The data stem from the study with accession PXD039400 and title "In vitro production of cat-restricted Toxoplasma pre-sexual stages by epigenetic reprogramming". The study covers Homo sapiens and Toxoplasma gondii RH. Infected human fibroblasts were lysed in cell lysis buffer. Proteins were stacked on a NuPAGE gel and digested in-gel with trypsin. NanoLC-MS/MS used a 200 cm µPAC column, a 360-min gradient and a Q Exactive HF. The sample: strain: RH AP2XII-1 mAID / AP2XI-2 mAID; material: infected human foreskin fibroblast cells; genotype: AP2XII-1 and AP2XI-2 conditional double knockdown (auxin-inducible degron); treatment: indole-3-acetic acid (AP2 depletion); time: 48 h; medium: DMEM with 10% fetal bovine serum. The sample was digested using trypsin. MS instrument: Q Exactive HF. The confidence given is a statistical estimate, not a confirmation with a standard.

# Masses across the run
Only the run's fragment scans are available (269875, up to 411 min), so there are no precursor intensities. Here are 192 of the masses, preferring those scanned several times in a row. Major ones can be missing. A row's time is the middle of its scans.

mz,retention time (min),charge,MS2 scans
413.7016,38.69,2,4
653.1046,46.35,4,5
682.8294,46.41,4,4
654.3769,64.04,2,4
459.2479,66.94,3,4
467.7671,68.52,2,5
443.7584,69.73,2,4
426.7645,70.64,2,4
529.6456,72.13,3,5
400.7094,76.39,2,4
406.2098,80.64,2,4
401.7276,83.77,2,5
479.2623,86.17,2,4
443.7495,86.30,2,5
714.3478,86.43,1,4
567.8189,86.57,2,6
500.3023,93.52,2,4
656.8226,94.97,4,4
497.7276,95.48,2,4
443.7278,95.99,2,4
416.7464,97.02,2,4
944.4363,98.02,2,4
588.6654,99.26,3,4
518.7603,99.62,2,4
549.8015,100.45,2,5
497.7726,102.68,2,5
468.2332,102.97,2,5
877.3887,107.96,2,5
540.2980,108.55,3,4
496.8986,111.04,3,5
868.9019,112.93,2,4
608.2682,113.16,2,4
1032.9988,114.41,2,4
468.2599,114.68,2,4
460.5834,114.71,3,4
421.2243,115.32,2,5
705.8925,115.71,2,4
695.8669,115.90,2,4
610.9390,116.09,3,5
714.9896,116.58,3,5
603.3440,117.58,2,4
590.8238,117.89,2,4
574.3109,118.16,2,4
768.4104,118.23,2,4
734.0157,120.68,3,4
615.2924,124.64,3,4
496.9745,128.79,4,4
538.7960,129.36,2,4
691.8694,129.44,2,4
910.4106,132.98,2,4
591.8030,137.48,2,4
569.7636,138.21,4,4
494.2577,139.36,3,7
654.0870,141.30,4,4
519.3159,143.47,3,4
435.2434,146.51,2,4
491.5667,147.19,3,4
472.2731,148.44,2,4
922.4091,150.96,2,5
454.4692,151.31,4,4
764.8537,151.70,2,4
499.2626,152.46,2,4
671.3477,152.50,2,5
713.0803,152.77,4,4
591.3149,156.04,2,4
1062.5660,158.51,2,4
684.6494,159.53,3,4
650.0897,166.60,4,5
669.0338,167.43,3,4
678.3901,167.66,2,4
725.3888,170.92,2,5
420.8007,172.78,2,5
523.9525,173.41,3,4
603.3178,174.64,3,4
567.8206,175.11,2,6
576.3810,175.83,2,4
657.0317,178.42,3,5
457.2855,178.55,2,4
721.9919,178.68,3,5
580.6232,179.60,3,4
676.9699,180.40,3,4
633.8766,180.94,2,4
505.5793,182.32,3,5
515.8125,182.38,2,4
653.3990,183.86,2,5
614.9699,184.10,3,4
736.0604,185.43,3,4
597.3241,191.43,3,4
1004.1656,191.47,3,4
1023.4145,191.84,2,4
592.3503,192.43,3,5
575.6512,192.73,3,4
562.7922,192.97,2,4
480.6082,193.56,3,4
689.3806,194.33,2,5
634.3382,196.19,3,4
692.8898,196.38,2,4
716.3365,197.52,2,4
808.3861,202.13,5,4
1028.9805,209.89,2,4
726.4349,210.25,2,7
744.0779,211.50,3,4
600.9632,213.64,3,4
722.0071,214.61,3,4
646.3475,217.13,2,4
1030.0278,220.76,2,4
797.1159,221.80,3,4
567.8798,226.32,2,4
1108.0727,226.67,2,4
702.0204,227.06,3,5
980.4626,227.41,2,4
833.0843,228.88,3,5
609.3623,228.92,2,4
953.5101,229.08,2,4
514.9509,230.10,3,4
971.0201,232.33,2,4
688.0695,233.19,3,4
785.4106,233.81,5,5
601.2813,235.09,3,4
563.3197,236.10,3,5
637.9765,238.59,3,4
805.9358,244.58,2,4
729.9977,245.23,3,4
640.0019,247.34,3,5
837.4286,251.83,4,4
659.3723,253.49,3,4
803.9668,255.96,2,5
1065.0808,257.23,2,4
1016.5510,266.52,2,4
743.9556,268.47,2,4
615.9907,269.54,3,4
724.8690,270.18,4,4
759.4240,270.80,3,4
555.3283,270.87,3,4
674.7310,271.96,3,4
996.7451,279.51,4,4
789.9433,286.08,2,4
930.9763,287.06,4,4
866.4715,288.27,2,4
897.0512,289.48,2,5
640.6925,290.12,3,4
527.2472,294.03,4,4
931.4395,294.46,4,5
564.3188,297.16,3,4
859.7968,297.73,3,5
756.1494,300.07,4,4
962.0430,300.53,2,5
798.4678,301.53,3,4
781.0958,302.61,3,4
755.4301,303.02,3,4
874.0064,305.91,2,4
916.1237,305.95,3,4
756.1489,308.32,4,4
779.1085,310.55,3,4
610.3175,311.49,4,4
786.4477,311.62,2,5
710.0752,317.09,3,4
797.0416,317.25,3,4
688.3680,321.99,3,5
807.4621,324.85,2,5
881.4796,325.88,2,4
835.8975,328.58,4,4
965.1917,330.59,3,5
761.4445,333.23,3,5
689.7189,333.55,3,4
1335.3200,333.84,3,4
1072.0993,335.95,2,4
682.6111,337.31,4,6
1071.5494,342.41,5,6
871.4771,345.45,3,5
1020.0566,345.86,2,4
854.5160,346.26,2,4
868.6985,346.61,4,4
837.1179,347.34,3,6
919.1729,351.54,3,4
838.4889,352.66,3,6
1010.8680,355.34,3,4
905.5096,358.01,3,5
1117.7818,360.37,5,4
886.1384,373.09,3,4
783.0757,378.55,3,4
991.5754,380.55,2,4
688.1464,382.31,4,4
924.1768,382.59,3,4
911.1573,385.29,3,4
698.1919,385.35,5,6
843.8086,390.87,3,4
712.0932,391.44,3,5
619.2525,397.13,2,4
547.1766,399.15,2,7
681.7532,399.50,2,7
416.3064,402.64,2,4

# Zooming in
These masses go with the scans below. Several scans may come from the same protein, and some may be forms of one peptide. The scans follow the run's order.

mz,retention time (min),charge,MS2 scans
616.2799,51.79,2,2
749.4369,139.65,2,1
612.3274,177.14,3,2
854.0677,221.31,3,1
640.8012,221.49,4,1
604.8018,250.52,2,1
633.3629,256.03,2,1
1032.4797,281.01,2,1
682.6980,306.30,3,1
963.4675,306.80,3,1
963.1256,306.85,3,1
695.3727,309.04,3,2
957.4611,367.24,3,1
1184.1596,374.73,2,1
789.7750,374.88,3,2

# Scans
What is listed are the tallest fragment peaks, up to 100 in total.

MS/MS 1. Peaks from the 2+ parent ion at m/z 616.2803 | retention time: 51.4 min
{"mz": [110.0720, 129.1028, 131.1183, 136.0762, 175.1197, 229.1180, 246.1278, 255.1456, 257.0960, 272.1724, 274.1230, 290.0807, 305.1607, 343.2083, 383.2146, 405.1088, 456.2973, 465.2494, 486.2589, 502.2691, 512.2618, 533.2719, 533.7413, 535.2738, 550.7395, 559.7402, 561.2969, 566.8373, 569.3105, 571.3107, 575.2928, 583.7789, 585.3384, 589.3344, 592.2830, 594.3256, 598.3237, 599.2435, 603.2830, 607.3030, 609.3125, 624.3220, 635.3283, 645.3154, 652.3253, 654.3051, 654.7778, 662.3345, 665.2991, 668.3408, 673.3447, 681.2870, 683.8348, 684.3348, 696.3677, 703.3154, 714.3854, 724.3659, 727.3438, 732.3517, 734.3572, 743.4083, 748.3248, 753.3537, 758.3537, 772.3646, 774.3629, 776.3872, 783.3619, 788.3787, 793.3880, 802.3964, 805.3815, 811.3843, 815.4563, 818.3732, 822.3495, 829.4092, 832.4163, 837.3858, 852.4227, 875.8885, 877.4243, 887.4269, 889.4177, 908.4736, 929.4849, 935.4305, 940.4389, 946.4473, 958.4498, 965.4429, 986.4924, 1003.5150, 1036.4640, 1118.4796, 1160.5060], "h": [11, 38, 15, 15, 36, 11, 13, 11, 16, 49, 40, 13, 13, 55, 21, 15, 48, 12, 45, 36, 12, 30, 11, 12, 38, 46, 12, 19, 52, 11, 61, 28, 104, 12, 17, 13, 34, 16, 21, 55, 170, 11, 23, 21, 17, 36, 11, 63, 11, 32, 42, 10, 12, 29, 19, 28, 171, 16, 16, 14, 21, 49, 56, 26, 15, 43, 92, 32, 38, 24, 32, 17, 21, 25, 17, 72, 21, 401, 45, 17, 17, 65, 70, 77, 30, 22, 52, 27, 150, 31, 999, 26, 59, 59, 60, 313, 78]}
Best match: LC[Carbamidomethyl]EDEEIAPR
Reliability: 0.90
Also possible: none close
Ions assigned:
ion	m/z
y1	175.12
a2	246.13
y2-17	255.15
y2	272.17
b2	274.12
internal C[Carbamidomethyl]E	290.08
y3	343.21
internal C[Carbamidomethyl]ED	405.11
y4	456.30
y9-18^2+	550.74
y9^2+	559.74
y5	585.34
y6-18	696.37
y6	714.39
y7	829.41
y8-18	940.44
y8	958.45
y9	1118.48

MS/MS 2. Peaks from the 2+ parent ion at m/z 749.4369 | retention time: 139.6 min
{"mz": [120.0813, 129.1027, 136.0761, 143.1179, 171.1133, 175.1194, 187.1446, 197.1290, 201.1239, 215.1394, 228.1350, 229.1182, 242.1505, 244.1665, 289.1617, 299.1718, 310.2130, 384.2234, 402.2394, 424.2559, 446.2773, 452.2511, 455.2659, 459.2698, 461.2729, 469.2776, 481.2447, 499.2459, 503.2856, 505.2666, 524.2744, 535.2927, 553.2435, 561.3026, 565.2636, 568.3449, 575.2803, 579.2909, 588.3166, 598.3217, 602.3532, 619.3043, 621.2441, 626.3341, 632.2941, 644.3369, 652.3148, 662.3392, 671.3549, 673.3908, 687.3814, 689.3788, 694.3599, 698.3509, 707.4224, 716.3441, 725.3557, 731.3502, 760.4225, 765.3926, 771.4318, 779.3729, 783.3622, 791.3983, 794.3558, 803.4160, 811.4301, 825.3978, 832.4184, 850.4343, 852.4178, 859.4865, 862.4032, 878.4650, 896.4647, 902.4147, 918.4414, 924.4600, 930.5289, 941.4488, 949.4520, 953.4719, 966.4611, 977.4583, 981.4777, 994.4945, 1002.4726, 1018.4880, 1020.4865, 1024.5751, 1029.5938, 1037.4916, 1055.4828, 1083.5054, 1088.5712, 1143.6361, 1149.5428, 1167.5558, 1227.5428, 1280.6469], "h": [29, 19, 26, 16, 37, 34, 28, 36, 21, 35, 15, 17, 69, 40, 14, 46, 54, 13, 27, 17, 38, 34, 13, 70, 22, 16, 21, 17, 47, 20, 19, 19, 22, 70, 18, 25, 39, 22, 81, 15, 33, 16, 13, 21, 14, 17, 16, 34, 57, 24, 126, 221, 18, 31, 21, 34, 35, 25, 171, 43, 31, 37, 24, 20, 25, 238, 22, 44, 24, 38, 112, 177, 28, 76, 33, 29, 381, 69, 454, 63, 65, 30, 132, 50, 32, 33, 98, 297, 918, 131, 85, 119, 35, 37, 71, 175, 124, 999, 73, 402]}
Best match: AVALNVAVSAVTSAPK
Reliability: 0.99
Also possible: none close
Ions assigned:
ion	m/z
y1-18	129.10
a2	143.12
b2	171.11
b3	242.15
y2	244.17
y4-18	384.22
y4	402.24
b5-17	452.25
b5	469.28
y5	503.29
b6	568.34
y6	602.35
y7	673.39
y8	760.42
y9	859.49
y10	930.53
y11	1029.59
y12	1143.64

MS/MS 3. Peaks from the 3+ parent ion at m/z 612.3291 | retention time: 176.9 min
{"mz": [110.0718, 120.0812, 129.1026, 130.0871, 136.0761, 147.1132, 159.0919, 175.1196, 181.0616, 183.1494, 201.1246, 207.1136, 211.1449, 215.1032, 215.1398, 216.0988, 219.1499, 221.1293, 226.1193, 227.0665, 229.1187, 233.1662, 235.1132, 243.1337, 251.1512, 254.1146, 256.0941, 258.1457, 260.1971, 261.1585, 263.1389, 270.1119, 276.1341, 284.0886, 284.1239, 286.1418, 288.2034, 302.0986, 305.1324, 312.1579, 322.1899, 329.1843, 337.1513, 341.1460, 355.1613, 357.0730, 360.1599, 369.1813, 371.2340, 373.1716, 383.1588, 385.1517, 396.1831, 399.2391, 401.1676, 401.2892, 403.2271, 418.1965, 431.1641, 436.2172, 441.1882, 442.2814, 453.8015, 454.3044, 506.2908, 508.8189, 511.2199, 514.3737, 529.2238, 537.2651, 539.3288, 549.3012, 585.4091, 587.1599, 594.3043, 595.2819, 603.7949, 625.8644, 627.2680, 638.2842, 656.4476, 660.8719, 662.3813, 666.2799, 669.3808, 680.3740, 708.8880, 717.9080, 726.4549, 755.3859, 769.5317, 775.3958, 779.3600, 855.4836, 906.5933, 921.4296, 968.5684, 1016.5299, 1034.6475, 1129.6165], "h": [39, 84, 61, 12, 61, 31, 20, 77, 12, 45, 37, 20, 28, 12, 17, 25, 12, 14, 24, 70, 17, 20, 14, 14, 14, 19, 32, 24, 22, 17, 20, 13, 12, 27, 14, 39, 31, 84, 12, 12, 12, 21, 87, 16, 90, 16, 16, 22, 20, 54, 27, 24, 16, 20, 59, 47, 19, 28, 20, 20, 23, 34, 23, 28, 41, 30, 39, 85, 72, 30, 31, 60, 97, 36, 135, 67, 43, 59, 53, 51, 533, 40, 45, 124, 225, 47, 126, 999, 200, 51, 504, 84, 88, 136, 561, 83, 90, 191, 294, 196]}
Best match: EDGVPSSEQHLAAILLR
Reliability: 0.99
Also possible: none close
Ions assigned:
ion	m/z
imm H	110.07
y1	175.12
b2-18	227.07
internal HL	251.15
b3-18	284.09
y2	288.20
b3	302.10
internal HLA	322.19
a4	373.17
b4-18	383.16
b4	401.17
y3	401.29
y8^2+	453.80
y4	514.37
internal PSSEQ	529.22
y5	585.41
y11^2+	625.86
y6	656.45
y12-17^2+	660.87
y12^2+	669.38
y13^2+	717.91
y7	769.53
y8	906.59
y9	1034.65

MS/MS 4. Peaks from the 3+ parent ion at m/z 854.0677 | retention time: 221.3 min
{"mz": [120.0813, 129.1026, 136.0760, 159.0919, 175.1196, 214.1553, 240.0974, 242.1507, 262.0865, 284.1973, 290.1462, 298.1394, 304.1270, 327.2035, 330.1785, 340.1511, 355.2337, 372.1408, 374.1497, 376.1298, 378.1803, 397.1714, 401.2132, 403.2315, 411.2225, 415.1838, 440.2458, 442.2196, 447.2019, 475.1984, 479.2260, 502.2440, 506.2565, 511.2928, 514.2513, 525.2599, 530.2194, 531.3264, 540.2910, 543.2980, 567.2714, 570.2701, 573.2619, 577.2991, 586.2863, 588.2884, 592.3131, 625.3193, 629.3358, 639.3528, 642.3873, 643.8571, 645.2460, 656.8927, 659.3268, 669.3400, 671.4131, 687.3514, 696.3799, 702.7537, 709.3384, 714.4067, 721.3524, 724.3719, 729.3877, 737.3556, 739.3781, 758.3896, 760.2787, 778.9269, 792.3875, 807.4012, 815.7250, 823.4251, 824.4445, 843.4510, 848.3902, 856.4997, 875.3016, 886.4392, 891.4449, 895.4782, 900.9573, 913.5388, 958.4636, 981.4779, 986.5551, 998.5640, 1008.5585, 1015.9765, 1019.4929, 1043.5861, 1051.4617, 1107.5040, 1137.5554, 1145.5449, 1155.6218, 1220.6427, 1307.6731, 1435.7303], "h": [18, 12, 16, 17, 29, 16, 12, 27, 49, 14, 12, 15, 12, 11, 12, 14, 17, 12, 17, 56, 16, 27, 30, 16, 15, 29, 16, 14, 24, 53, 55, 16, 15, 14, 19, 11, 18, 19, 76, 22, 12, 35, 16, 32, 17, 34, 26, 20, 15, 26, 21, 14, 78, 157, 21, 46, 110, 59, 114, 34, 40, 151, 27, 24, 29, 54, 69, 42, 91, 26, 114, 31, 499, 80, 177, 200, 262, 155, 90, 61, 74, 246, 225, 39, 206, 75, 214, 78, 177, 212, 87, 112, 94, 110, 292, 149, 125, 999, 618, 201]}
Best match: DREEDDDEEDRLAQEALALATR
Reliability: 0.99
Also possible: none close
Ions assigned:
ion	m/z
y1	175.12
y3-17	330.18
b4	530.22
y5	531.33
b5	645.25
y12^2+	656.89
b11^2+	702.75
y13^2+	714.41
b6	760.28
y14^2+	778.93
y21^3+	815.73
y15^2+	843.45
precursor-17^3+	848.39
b7	875.30
y16^2+	900.96
y17^2+	958.46
y18^2+	1015.98
y10	1043.59
b19^2+	1107.50

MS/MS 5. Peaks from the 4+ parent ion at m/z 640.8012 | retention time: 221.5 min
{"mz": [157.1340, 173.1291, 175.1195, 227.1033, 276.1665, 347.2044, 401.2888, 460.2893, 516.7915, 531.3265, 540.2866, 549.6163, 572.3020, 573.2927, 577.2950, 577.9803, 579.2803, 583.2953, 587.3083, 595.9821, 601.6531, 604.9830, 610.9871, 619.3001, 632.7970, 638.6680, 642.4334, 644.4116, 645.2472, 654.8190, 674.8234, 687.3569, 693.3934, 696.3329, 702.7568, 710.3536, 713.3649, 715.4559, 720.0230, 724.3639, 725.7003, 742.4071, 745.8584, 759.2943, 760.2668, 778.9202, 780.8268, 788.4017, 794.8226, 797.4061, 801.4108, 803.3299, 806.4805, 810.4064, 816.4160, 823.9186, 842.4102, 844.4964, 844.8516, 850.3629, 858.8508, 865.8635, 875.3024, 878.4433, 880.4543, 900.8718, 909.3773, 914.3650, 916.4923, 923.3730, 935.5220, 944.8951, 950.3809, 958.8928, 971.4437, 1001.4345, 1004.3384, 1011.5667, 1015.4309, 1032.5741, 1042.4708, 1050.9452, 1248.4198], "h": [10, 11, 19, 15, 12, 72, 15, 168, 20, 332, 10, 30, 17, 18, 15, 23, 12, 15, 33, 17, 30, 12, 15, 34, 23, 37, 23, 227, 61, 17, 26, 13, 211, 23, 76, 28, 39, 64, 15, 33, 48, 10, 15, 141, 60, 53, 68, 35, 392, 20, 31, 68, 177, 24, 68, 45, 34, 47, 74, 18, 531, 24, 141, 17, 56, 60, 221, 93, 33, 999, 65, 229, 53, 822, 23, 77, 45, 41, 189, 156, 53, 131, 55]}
Same neutral mass as scan 4, in a different charge state and at about the same time. The peaks in common include that scan's b5, b6, b7, b11^2+, y1, y5 and y14^2+.
Best match: DREEDDDEEDRLAQEALALATR
Reliability: 0.99
Also possible: none close
Ions assigned:
ion	m/z
y1	175.12
y2	276.17
y3	347.20
y4	460.29
y5	531.33
y6	644.41
b5	645.25
b11^2+	702.76
y7	715.46
b12^2+	759.29
b6	760.27
y14^2+	778.92
b13^2+	794.82
y8	844.50
b14^2+	858.85
b7	875.30
b15-18^2+	914.37
b15^2+	923.37
b16-17^2+	950.38
b16^2+	958.89
b8	1004.34
b17^2+	1015.43
b18^2+	1050.95
b10	1248.42

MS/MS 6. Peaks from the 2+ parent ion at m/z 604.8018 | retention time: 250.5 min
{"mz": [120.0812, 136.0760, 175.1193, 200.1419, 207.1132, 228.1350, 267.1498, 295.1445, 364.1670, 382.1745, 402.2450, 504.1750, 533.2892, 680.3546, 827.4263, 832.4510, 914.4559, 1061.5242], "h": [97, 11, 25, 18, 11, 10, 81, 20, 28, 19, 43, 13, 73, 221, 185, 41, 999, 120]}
Best match: FFSFFMGAVR
Reliability: 0.99
Also possible: none close
Ions assigned:
ion	m/z
imm F	120.08
y1	175.12
internal GAV	228.14
y5^2+	267.15
b2	295.14
b3-18	364.17
b3	382.17
y4	402.25
y5	533.29
y6	680.35
y7	827.43
y8	914.46
y9	1061.52

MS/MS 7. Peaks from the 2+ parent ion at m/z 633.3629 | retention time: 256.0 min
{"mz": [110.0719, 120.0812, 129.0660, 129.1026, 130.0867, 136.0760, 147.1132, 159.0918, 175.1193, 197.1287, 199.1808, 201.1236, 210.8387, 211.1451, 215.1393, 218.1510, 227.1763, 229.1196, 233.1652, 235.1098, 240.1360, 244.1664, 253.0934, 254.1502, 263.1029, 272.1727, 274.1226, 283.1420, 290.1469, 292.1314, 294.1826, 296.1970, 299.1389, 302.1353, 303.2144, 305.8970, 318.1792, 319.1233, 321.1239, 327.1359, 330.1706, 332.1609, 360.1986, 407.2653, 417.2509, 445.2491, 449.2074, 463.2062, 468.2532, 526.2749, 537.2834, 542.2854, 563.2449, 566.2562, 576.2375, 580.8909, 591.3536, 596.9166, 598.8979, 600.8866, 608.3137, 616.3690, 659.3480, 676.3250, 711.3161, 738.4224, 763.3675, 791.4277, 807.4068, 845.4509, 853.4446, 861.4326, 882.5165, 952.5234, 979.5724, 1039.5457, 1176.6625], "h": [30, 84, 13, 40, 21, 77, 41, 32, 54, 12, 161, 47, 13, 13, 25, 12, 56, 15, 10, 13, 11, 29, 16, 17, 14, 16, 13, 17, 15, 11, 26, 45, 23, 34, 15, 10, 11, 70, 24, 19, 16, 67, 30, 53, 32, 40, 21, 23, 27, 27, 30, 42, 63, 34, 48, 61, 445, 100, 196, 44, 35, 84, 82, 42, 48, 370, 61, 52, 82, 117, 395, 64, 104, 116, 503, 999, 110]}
Best match: LLSVDFPSFLK
Reliability: 0.99
Also possible: none close
Ions assigned:
ion	m/z
imm F	120.08
y1-18	129.10
y1-17	130.09
y1	147.11
a2	199.18
internal LS	201.12
b2	227.18
internal SF	235.11
internal DF	263.10
b3-18	296.20
internal SVD	302.14
internal FPS	332.16
y3	407.27
internal PSFL	445.25
internal SVDF	449.21
y8-17^2+	468.25
y5	591.35
y6	738.42
y7	853.44
y8	952.52
y9	1039.55

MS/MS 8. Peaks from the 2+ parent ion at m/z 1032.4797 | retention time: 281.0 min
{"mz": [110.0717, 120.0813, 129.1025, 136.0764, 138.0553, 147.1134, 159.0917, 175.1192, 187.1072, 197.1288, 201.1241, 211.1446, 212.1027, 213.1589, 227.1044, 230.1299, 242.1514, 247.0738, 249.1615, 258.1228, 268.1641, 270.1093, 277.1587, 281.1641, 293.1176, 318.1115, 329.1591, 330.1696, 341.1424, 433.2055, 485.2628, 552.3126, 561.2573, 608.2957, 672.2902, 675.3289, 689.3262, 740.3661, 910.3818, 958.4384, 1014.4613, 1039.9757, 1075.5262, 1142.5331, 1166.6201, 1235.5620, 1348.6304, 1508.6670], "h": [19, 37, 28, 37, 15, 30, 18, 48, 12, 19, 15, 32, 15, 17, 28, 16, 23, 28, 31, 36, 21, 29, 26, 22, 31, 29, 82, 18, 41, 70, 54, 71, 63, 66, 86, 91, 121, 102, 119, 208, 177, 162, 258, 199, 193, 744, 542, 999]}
Best match: WAALNC[Carbamidomethyl]LC[Carbamidomethyl]C[Carbamidomethyl]LLQQEER
Reliability: 0.99
Also possible: none close
Ions assigned:
ion	m/z
imm W	159.09
y1	175.12
a2	230.13
internal LQ	242.15
b2	258.12
b3	329.16
y3	433.21
y4	561.26
y5-17	672.29
y5	689.33
y8	1075.53
y9	1235.56
y10	1348.63
y11	1508.67

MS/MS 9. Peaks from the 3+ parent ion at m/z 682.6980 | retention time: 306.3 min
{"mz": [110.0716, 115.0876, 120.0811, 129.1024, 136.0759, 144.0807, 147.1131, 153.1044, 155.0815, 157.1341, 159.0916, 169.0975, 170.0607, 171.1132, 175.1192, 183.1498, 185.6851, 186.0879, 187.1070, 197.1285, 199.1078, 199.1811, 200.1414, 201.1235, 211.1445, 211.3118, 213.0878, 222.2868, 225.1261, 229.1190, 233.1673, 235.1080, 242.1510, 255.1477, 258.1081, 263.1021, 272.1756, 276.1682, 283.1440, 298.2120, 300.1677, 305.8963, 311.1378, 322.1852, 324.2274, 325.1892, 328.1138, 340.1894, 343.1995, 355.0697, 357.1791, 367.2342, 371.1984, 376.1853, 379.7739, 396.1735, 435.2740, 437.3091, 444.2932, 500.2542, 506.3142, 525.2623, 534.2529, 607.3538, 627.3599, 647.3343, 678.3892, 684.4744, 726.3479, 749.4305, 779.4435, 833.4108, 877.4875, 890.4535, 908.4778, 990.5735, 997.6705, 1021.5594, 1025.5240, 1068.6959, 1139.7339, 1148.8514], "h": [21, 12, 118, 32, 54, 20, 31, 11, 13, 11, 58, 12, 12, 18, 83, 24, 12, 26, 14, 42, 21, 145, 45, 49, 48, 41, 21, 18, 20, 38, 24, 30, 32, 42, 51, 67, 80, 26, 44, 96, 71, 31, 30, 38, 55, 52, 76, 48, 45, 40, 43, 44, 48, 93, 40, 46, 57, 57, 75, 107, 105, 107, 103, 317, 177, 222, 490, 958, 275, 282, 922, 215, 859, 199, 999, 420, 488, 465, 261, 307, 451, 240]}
Best match: WLAEPELGQLETATALFR selected as M+1
Reliability: 0.99
Also possible: none close
Ions assigned:
ion	m/z
imm F	120.08
imm W	159.09
y1	175.12
a2	272.18
b2	300.17
y2	322.19
y3	435.27
b4	500.25
y4	506.31
internal PELGQ	525.26
y5	607.35
y6	678.39
b6	726.35
y7	779.44
y8	908.48
y9	1021.56

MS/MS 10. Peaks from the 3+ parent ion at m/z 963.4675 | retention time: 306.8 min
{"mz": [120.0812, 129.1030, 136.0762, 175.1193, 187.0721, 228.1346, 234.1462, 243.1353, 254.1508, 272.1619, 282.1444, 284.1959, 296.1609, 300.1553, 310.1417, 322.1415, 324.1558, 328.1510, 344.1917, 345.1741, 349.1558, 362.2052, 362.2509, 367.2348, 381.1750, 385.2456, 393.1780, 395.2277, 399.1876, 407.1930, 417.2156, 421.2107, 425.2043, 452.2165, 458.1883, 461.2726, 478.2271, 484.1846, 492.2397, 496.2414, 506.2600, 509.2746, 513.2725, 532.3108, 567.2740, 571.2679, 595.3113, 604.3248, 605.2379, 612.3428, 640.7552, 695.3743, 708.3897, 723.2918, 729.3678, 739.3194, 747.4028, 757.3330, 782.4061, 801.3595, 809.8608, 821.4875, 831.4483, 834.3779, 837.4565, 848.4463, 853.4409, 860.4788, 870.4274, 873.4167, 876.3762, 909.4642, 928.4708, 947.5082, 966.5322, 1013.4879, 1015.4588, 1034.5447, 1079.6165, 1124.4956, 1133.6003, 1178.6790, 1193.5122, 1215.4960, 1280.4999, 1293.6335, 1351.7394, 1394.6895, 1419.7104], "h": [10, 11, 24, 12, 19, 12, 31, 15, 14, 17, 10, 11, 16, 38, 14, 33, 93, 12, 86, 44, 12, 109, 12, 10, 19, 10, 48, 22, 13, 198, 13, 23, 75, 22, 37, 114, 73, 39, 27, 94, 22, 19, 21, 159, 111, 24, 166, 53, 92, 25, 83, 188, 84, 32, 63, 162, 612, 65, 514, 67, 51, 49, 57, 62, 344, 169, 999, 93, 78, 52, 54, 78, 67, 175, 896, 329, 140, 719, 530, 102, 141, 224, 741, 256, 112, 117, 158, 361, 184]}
Best match: ESEAC[Carbamidomethyl]M[Oxidation]TAALEALVTC[Carbamidomethyl]VSSLPSSSTIR selected as M+2
Reliability: 0.90
Also possible: none close
Ions assigned:
ion	m/z
y1	175.12
internal ALV	284.20
internal ALVT	385.25
y7	747.40
y8	860.48
y9	947.51
y10	1034.54
y11	1133.60
b12	1280.50
y12	1293.63
y13	1394.69

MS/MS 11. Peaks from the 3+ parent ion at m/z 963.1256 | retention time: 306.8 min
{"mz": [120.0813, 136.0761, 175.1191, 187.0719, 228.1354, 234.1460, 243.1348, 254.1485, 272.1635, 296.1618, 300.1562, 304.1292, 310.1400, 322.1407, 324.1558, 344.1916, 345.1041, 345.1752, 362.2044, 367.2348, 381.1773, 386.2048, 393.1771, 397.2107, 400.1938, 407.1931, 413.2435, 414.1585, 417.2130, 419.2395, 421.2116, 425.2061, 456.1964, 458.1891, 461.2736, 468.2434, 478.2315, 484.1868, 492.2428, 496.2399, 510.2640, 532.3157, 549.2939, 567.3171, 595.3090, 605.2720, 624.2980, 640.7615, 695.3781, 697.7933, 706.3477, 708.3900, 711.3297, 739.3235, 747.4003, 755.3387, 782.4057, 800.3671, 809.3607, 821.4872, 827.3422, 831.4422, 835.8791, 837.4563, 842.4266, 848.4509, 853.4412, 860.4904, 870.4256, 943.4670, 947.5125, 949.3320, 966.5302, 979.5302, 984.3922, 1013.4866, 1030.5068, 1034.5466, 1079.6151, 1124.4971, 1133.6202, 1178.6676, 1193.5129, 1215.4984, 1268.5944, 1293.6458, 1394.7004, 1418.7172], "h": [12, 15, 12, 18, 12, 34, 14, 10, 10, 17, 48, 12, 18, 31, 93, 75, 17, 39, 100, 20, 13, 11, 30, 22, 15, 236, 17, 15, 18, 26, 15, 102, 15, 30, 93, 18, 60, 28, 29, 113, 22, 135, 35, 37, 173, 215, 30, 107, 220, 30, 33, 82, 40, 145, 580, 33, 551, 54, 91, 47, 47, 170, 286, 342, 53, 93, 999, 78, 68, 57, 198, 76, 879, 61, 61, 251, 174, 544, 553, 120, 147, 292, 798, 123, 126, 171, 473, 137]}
Best match: ESEAC[Carbamidomethyl]M[Oxidation]TAALEALVTC[Carbamidomethyl]VSSLPSSSTIR selected as M+1
Reliability: 0.90
Also possible: none close
Ions assigned:
ion	m/z
y1	175.12
y11^2+	567.32
y7	747.40
y8	860.49
y9	947.51
b9-18	949.33
y10	1034.55
y11	1133.62
y12	1293.65
y13	1394.70

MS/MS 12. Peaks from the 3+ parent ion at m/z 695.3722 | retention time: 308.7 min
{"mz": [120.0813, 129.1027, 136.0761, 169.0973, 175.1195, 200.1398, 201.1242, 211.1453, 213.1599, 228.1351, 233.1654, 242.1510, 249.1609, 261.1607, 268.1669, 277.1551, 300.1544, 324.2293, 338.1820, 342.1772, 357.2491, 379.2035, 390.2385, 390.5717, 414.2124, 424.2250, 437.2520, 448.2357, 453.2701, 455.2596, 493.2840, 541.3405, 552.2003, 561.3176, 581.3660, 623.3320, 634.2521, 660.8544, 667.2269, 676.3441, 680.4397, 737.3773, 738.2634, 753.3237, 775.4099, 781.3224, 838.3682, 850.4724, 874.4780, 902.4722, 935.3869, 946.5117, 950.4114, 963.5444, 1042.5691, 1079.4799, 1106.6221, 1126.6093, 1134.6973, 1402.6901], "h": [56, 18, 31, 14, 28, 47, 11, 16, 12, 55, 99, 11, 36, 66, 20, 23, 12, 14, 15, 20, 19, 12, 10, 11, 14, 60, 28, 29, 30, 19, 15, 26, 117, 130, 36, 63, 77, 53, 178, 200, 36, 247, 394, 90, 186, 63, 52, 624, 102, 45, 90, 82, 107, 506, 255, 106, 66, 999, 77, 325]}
Best match: NLNIVKPLLEVLADC[Carbamidomethyl]C[Carbamidomethyl]GR
Reliability: 0.99
Also possible: none close
Ions assigned:
ion	m/z
y1	175.12
a2	200.14
b2	228.14
internal LAD	300.15
internal PLL	324.23
b3	342.18
b7^2+	390.24
b4-18	437.25
internal PLLE	453.27
b4	455.26
y4	552.20
y5	667.23
y6	738.26
y8	950.41
y9	1079.48
b10	1134.70
y12	1402.69
Probably co-isolated: FLYILNWVYR, 2+, precursor 693.88. Ions: b2 261.16, y2 338.18, b3 424.23, y4 623.33, y5 737.38, y7 963.54, y8 1126.61

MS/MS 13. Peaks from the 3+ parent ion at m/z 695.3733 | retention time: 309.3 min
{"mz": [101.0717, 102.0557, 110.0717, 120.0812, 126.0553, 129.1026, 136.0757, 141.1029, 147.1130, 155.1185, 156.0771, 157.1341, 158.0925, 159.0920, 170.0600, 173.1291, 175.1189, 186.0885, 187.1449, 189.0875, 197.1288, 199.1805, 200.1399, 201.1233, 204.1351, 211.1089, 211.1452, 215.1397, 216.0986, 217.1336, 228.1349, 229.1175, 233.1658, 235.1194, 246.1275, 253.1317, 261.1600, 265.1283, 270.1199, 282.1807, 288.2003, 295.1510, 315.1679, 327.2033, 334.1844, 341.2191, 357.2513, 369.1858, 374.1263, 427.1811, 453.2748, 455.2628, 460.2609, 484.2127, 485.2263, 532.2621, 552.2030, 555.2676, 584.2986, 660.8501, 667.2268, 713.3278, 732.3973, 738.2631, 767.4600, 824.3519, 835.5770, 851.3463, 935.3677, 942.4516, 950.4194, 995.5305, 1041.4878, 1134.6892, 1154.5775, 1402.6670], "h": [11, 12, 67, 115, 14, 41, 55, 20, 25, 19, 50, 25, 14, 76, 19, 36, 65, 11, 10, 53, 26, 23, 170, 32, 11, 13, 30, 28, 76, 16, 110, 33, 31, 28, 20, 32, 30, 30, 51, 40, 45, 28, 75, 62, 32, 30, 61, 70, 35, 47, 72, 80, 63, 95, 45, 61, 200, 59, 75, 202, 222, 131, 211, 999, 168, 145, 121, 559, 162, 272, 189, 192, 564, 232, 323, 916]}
The same precursor as scan 12. Recurring here: that scan's b4, b10, y1, y4, y5, y6, y8 and y12.
Best match: NLNIVKPLLEVLADC[Carbamidomethyl]C[Carbamidomethyl]GR
Reliability: 0.98
Also possible: none close
Ions assigned:
ion	m/z
imm E	102.06
y1-17	158.09
y1	175.12
a2	200.14
internal EV-28	201.12
b2-17	211.11
internal PL	211.15
b2	228.13
internal EV	229.12
internal NIV	327.20
internal LNI	341.22
b4	455.26
y4	552.20
y5	667.23
y6	738.26
y7	851.35
y8	950.42
b10	1134.69
y12	1402.67

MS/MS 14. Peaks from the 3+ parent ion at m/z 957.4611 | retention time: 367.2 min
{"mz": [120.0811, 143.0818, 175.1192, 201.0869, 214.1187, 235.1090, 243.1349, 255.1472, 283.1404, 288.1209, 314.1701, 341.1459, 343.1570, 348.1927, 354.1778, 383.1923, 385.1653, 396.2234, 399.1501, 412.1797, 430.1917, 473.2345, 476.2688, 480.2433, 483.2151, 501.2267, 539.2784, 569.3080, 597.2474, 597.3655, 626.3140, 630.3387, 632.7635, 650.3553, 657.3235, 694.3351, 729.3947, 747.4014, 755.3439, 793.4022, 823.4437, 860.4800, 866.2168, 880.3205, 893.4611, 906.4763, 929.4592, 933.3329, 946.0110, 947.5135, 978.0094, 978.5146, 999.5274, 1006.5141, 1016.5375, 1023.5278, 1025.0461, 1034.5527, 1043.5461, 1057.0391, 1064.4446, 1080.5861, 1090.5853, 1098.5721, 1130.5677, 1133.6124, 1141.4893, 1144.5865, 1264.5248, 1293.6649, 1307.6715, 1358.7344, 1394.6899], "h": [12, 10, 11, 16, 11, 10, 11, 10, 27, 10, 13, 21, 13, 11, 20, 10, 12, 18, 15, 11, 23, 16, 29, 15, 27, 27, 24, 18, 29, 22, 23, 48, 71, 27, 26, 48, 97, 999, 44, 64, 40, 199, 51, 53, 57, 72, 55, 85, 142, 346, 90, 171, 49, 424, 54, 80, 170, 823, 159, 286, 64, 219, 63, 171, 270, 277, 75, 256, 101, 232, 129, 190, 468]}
Best match: ESEAC[Carbamidomethyl]MTAALEALVTC[Carbamidomethyl]VSSLPSSSTIR
Reliability: 0.90
Also possible: none close
Ions assigned:
ion	m/z
internal AA	143.08
y1	175.12
internal EA	201.09
internal LE	243.13
internal SEA	288.12
internal ALE	314.17
b4-18	399.15
y6	650.36
y7-18	729.39
y7	747.40
y8	860.48
b8	880.32
b9-18	933.33
y9	947.51
y10-18	1016.54
y10	1034.55
b10	1064.44
y11	1133.61
b12	1264.52
y12	1293.66
y13	1394.69

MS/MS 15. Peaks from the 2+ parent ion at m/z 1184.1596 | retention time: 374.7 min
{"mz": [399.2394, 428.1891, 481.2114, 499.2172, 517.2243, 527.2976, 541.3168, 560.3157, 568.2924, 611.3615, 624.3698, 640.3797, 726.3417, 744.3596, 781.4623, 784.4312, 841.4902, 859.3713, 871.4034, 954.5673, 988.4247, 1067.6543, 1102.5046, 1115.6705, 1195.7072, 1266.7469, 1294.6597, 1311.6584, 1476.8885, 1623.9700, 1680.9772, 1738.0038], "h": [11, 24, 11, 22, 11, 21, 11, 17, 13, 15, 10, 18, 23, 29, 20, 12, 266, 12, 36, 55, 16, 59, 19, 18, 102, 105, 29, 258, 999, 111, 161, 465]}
Best match: SASEAALGGFPLAQLLPALAQSVR
Reliability: 0.90
Also possible: none close
Ions assigned:
ion	m/z
b6-18	499.22
b6	517.22
y5	560.32
b9-18	726.34
b9	744.36
y8	841.49
y9	954.57
y10	1067.65
y11	1195.71
y12	1266.75
y14	1476.89
y15	1623.97
y16	1680.98
y17	1738.00

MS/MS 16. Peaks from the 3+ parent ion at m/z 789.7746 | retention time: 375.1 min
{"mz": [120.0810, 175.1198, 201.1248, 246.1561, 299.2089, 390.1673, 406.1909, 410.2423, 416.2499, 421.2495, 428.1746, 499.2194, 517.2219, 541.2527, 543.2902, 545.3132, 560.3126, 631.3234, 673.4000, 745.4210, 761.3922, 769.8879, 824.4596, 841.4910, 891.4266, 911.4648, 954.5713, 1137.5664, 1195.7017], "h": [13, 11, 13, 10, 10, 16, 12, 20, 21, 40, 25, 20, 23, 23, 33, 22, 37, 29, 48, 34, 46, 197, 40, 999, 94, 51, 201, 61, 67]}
Same neutral mass as scan 15, at another charge and at about the same time. Recurring here: that scan's b6, y5, y8, y9 and y11.
Best match: SASEAALGGFPLAQLLPALAQSVR
Reliability: 0.90
Also possible: none close
Ions assigned:
ion	m/z
imm F	120.08
y1	175.12
internal PLAQ	410.24
y8^2+	421.25
b5-18	428.17
b6-18	499.22
b6	517.22
y5-17	543.29
y5	560.31
y6	673.40
y8-17	824.46
y8	841.49
b10	891.43
y9	954.57
y11	1195.70

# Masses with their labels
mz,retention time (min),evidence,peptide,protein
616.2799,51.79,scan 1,LC[Carbamidomethyl]EDEEIAPR,HEAT repeat-containing protein (B6KR25)
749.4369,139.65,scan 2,AVALNVAVSAVTSAPK,HEAT repeat-containing protein (B6KR25)
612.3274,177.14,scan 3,EDGVPSSEQHLAAILLR,HEAT repeat-containing protein (B6KR25)
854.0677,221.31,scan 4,DREEDDDEEDRLAQEALALATR,HEAT repeat-containing protein (B6KR25)
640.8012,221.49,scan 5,DREEDDDEEDRLAQEALALATR,HEAT repeat-containing protein (B6KR25)
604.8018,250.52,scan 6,FFSFFMGAVR,HEAT repeat-containing protein (B6KR25)
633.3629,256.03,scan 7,LLSVDFPSFLK,HEAT repeat-containing protein (B6KR25)
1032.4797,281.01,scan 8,WAALNC[Carbamidomethyl]LC[Carbamidomethyl]C[Carbamidomethyl]LLQQEER,HEAT repeat-containing protein (B6KR25)
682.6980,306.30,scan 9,WLAEPELGQLETATALFR selected as M+1,HEAT repeat-containing protein (B6KR25)
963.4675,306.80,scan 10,ESEAC[Carbamidomethyl]M[Oxidation]TAALEALVTC[Carbamidomethyl]VSSLPSSSTIR selected as M+2,HEAT repeat-containing protein (B6KR25)
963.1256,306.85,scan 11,ESEAC[Carbamidomethyl]M[Oxidation]TAALEALVTC[Carbamidomethyl]VSSLPSSSTIR selected as M+1,HEAT repeat-containing protein (B6KR25)
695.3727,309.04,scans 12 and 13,NLNIVKPLLEVLADC[Carbamidomethyl]C[Carbamidomethyl]GR,HEAT repeat-containing protein (B6KR25)
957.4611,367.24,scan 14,ESEAC[Carbamidomethyl]MTAALEALVTC[Carbamidomethyl]VSSLPSSSTIR,HEAT repeat-containing protein (B6KR25)
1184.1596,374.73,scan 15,SASEAALGGFPLAQLLPALAQSVR,HEAT repeat-containing protein (B6KR25)
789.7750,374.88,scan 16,SASEAALGGFPLAQLLPALAQSVR,HEAT repeat-containing protein (B6KR25)

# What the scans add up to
- Scans 1, 2, 3, 4, 5, 6, 7, 8, 9, 10, 11, 12, 13, 14, 15 and 16: 11 peptides of HEAT repeat-containing protein (BN1205_106360, B6KR25, Toxoplasma gondii). These scans cover residues 36-76, 148-165, 170-179, 205-231, 298-313, 318-335, 347-368, 442-457, 562-571 and 573-583 of its 1173 residues.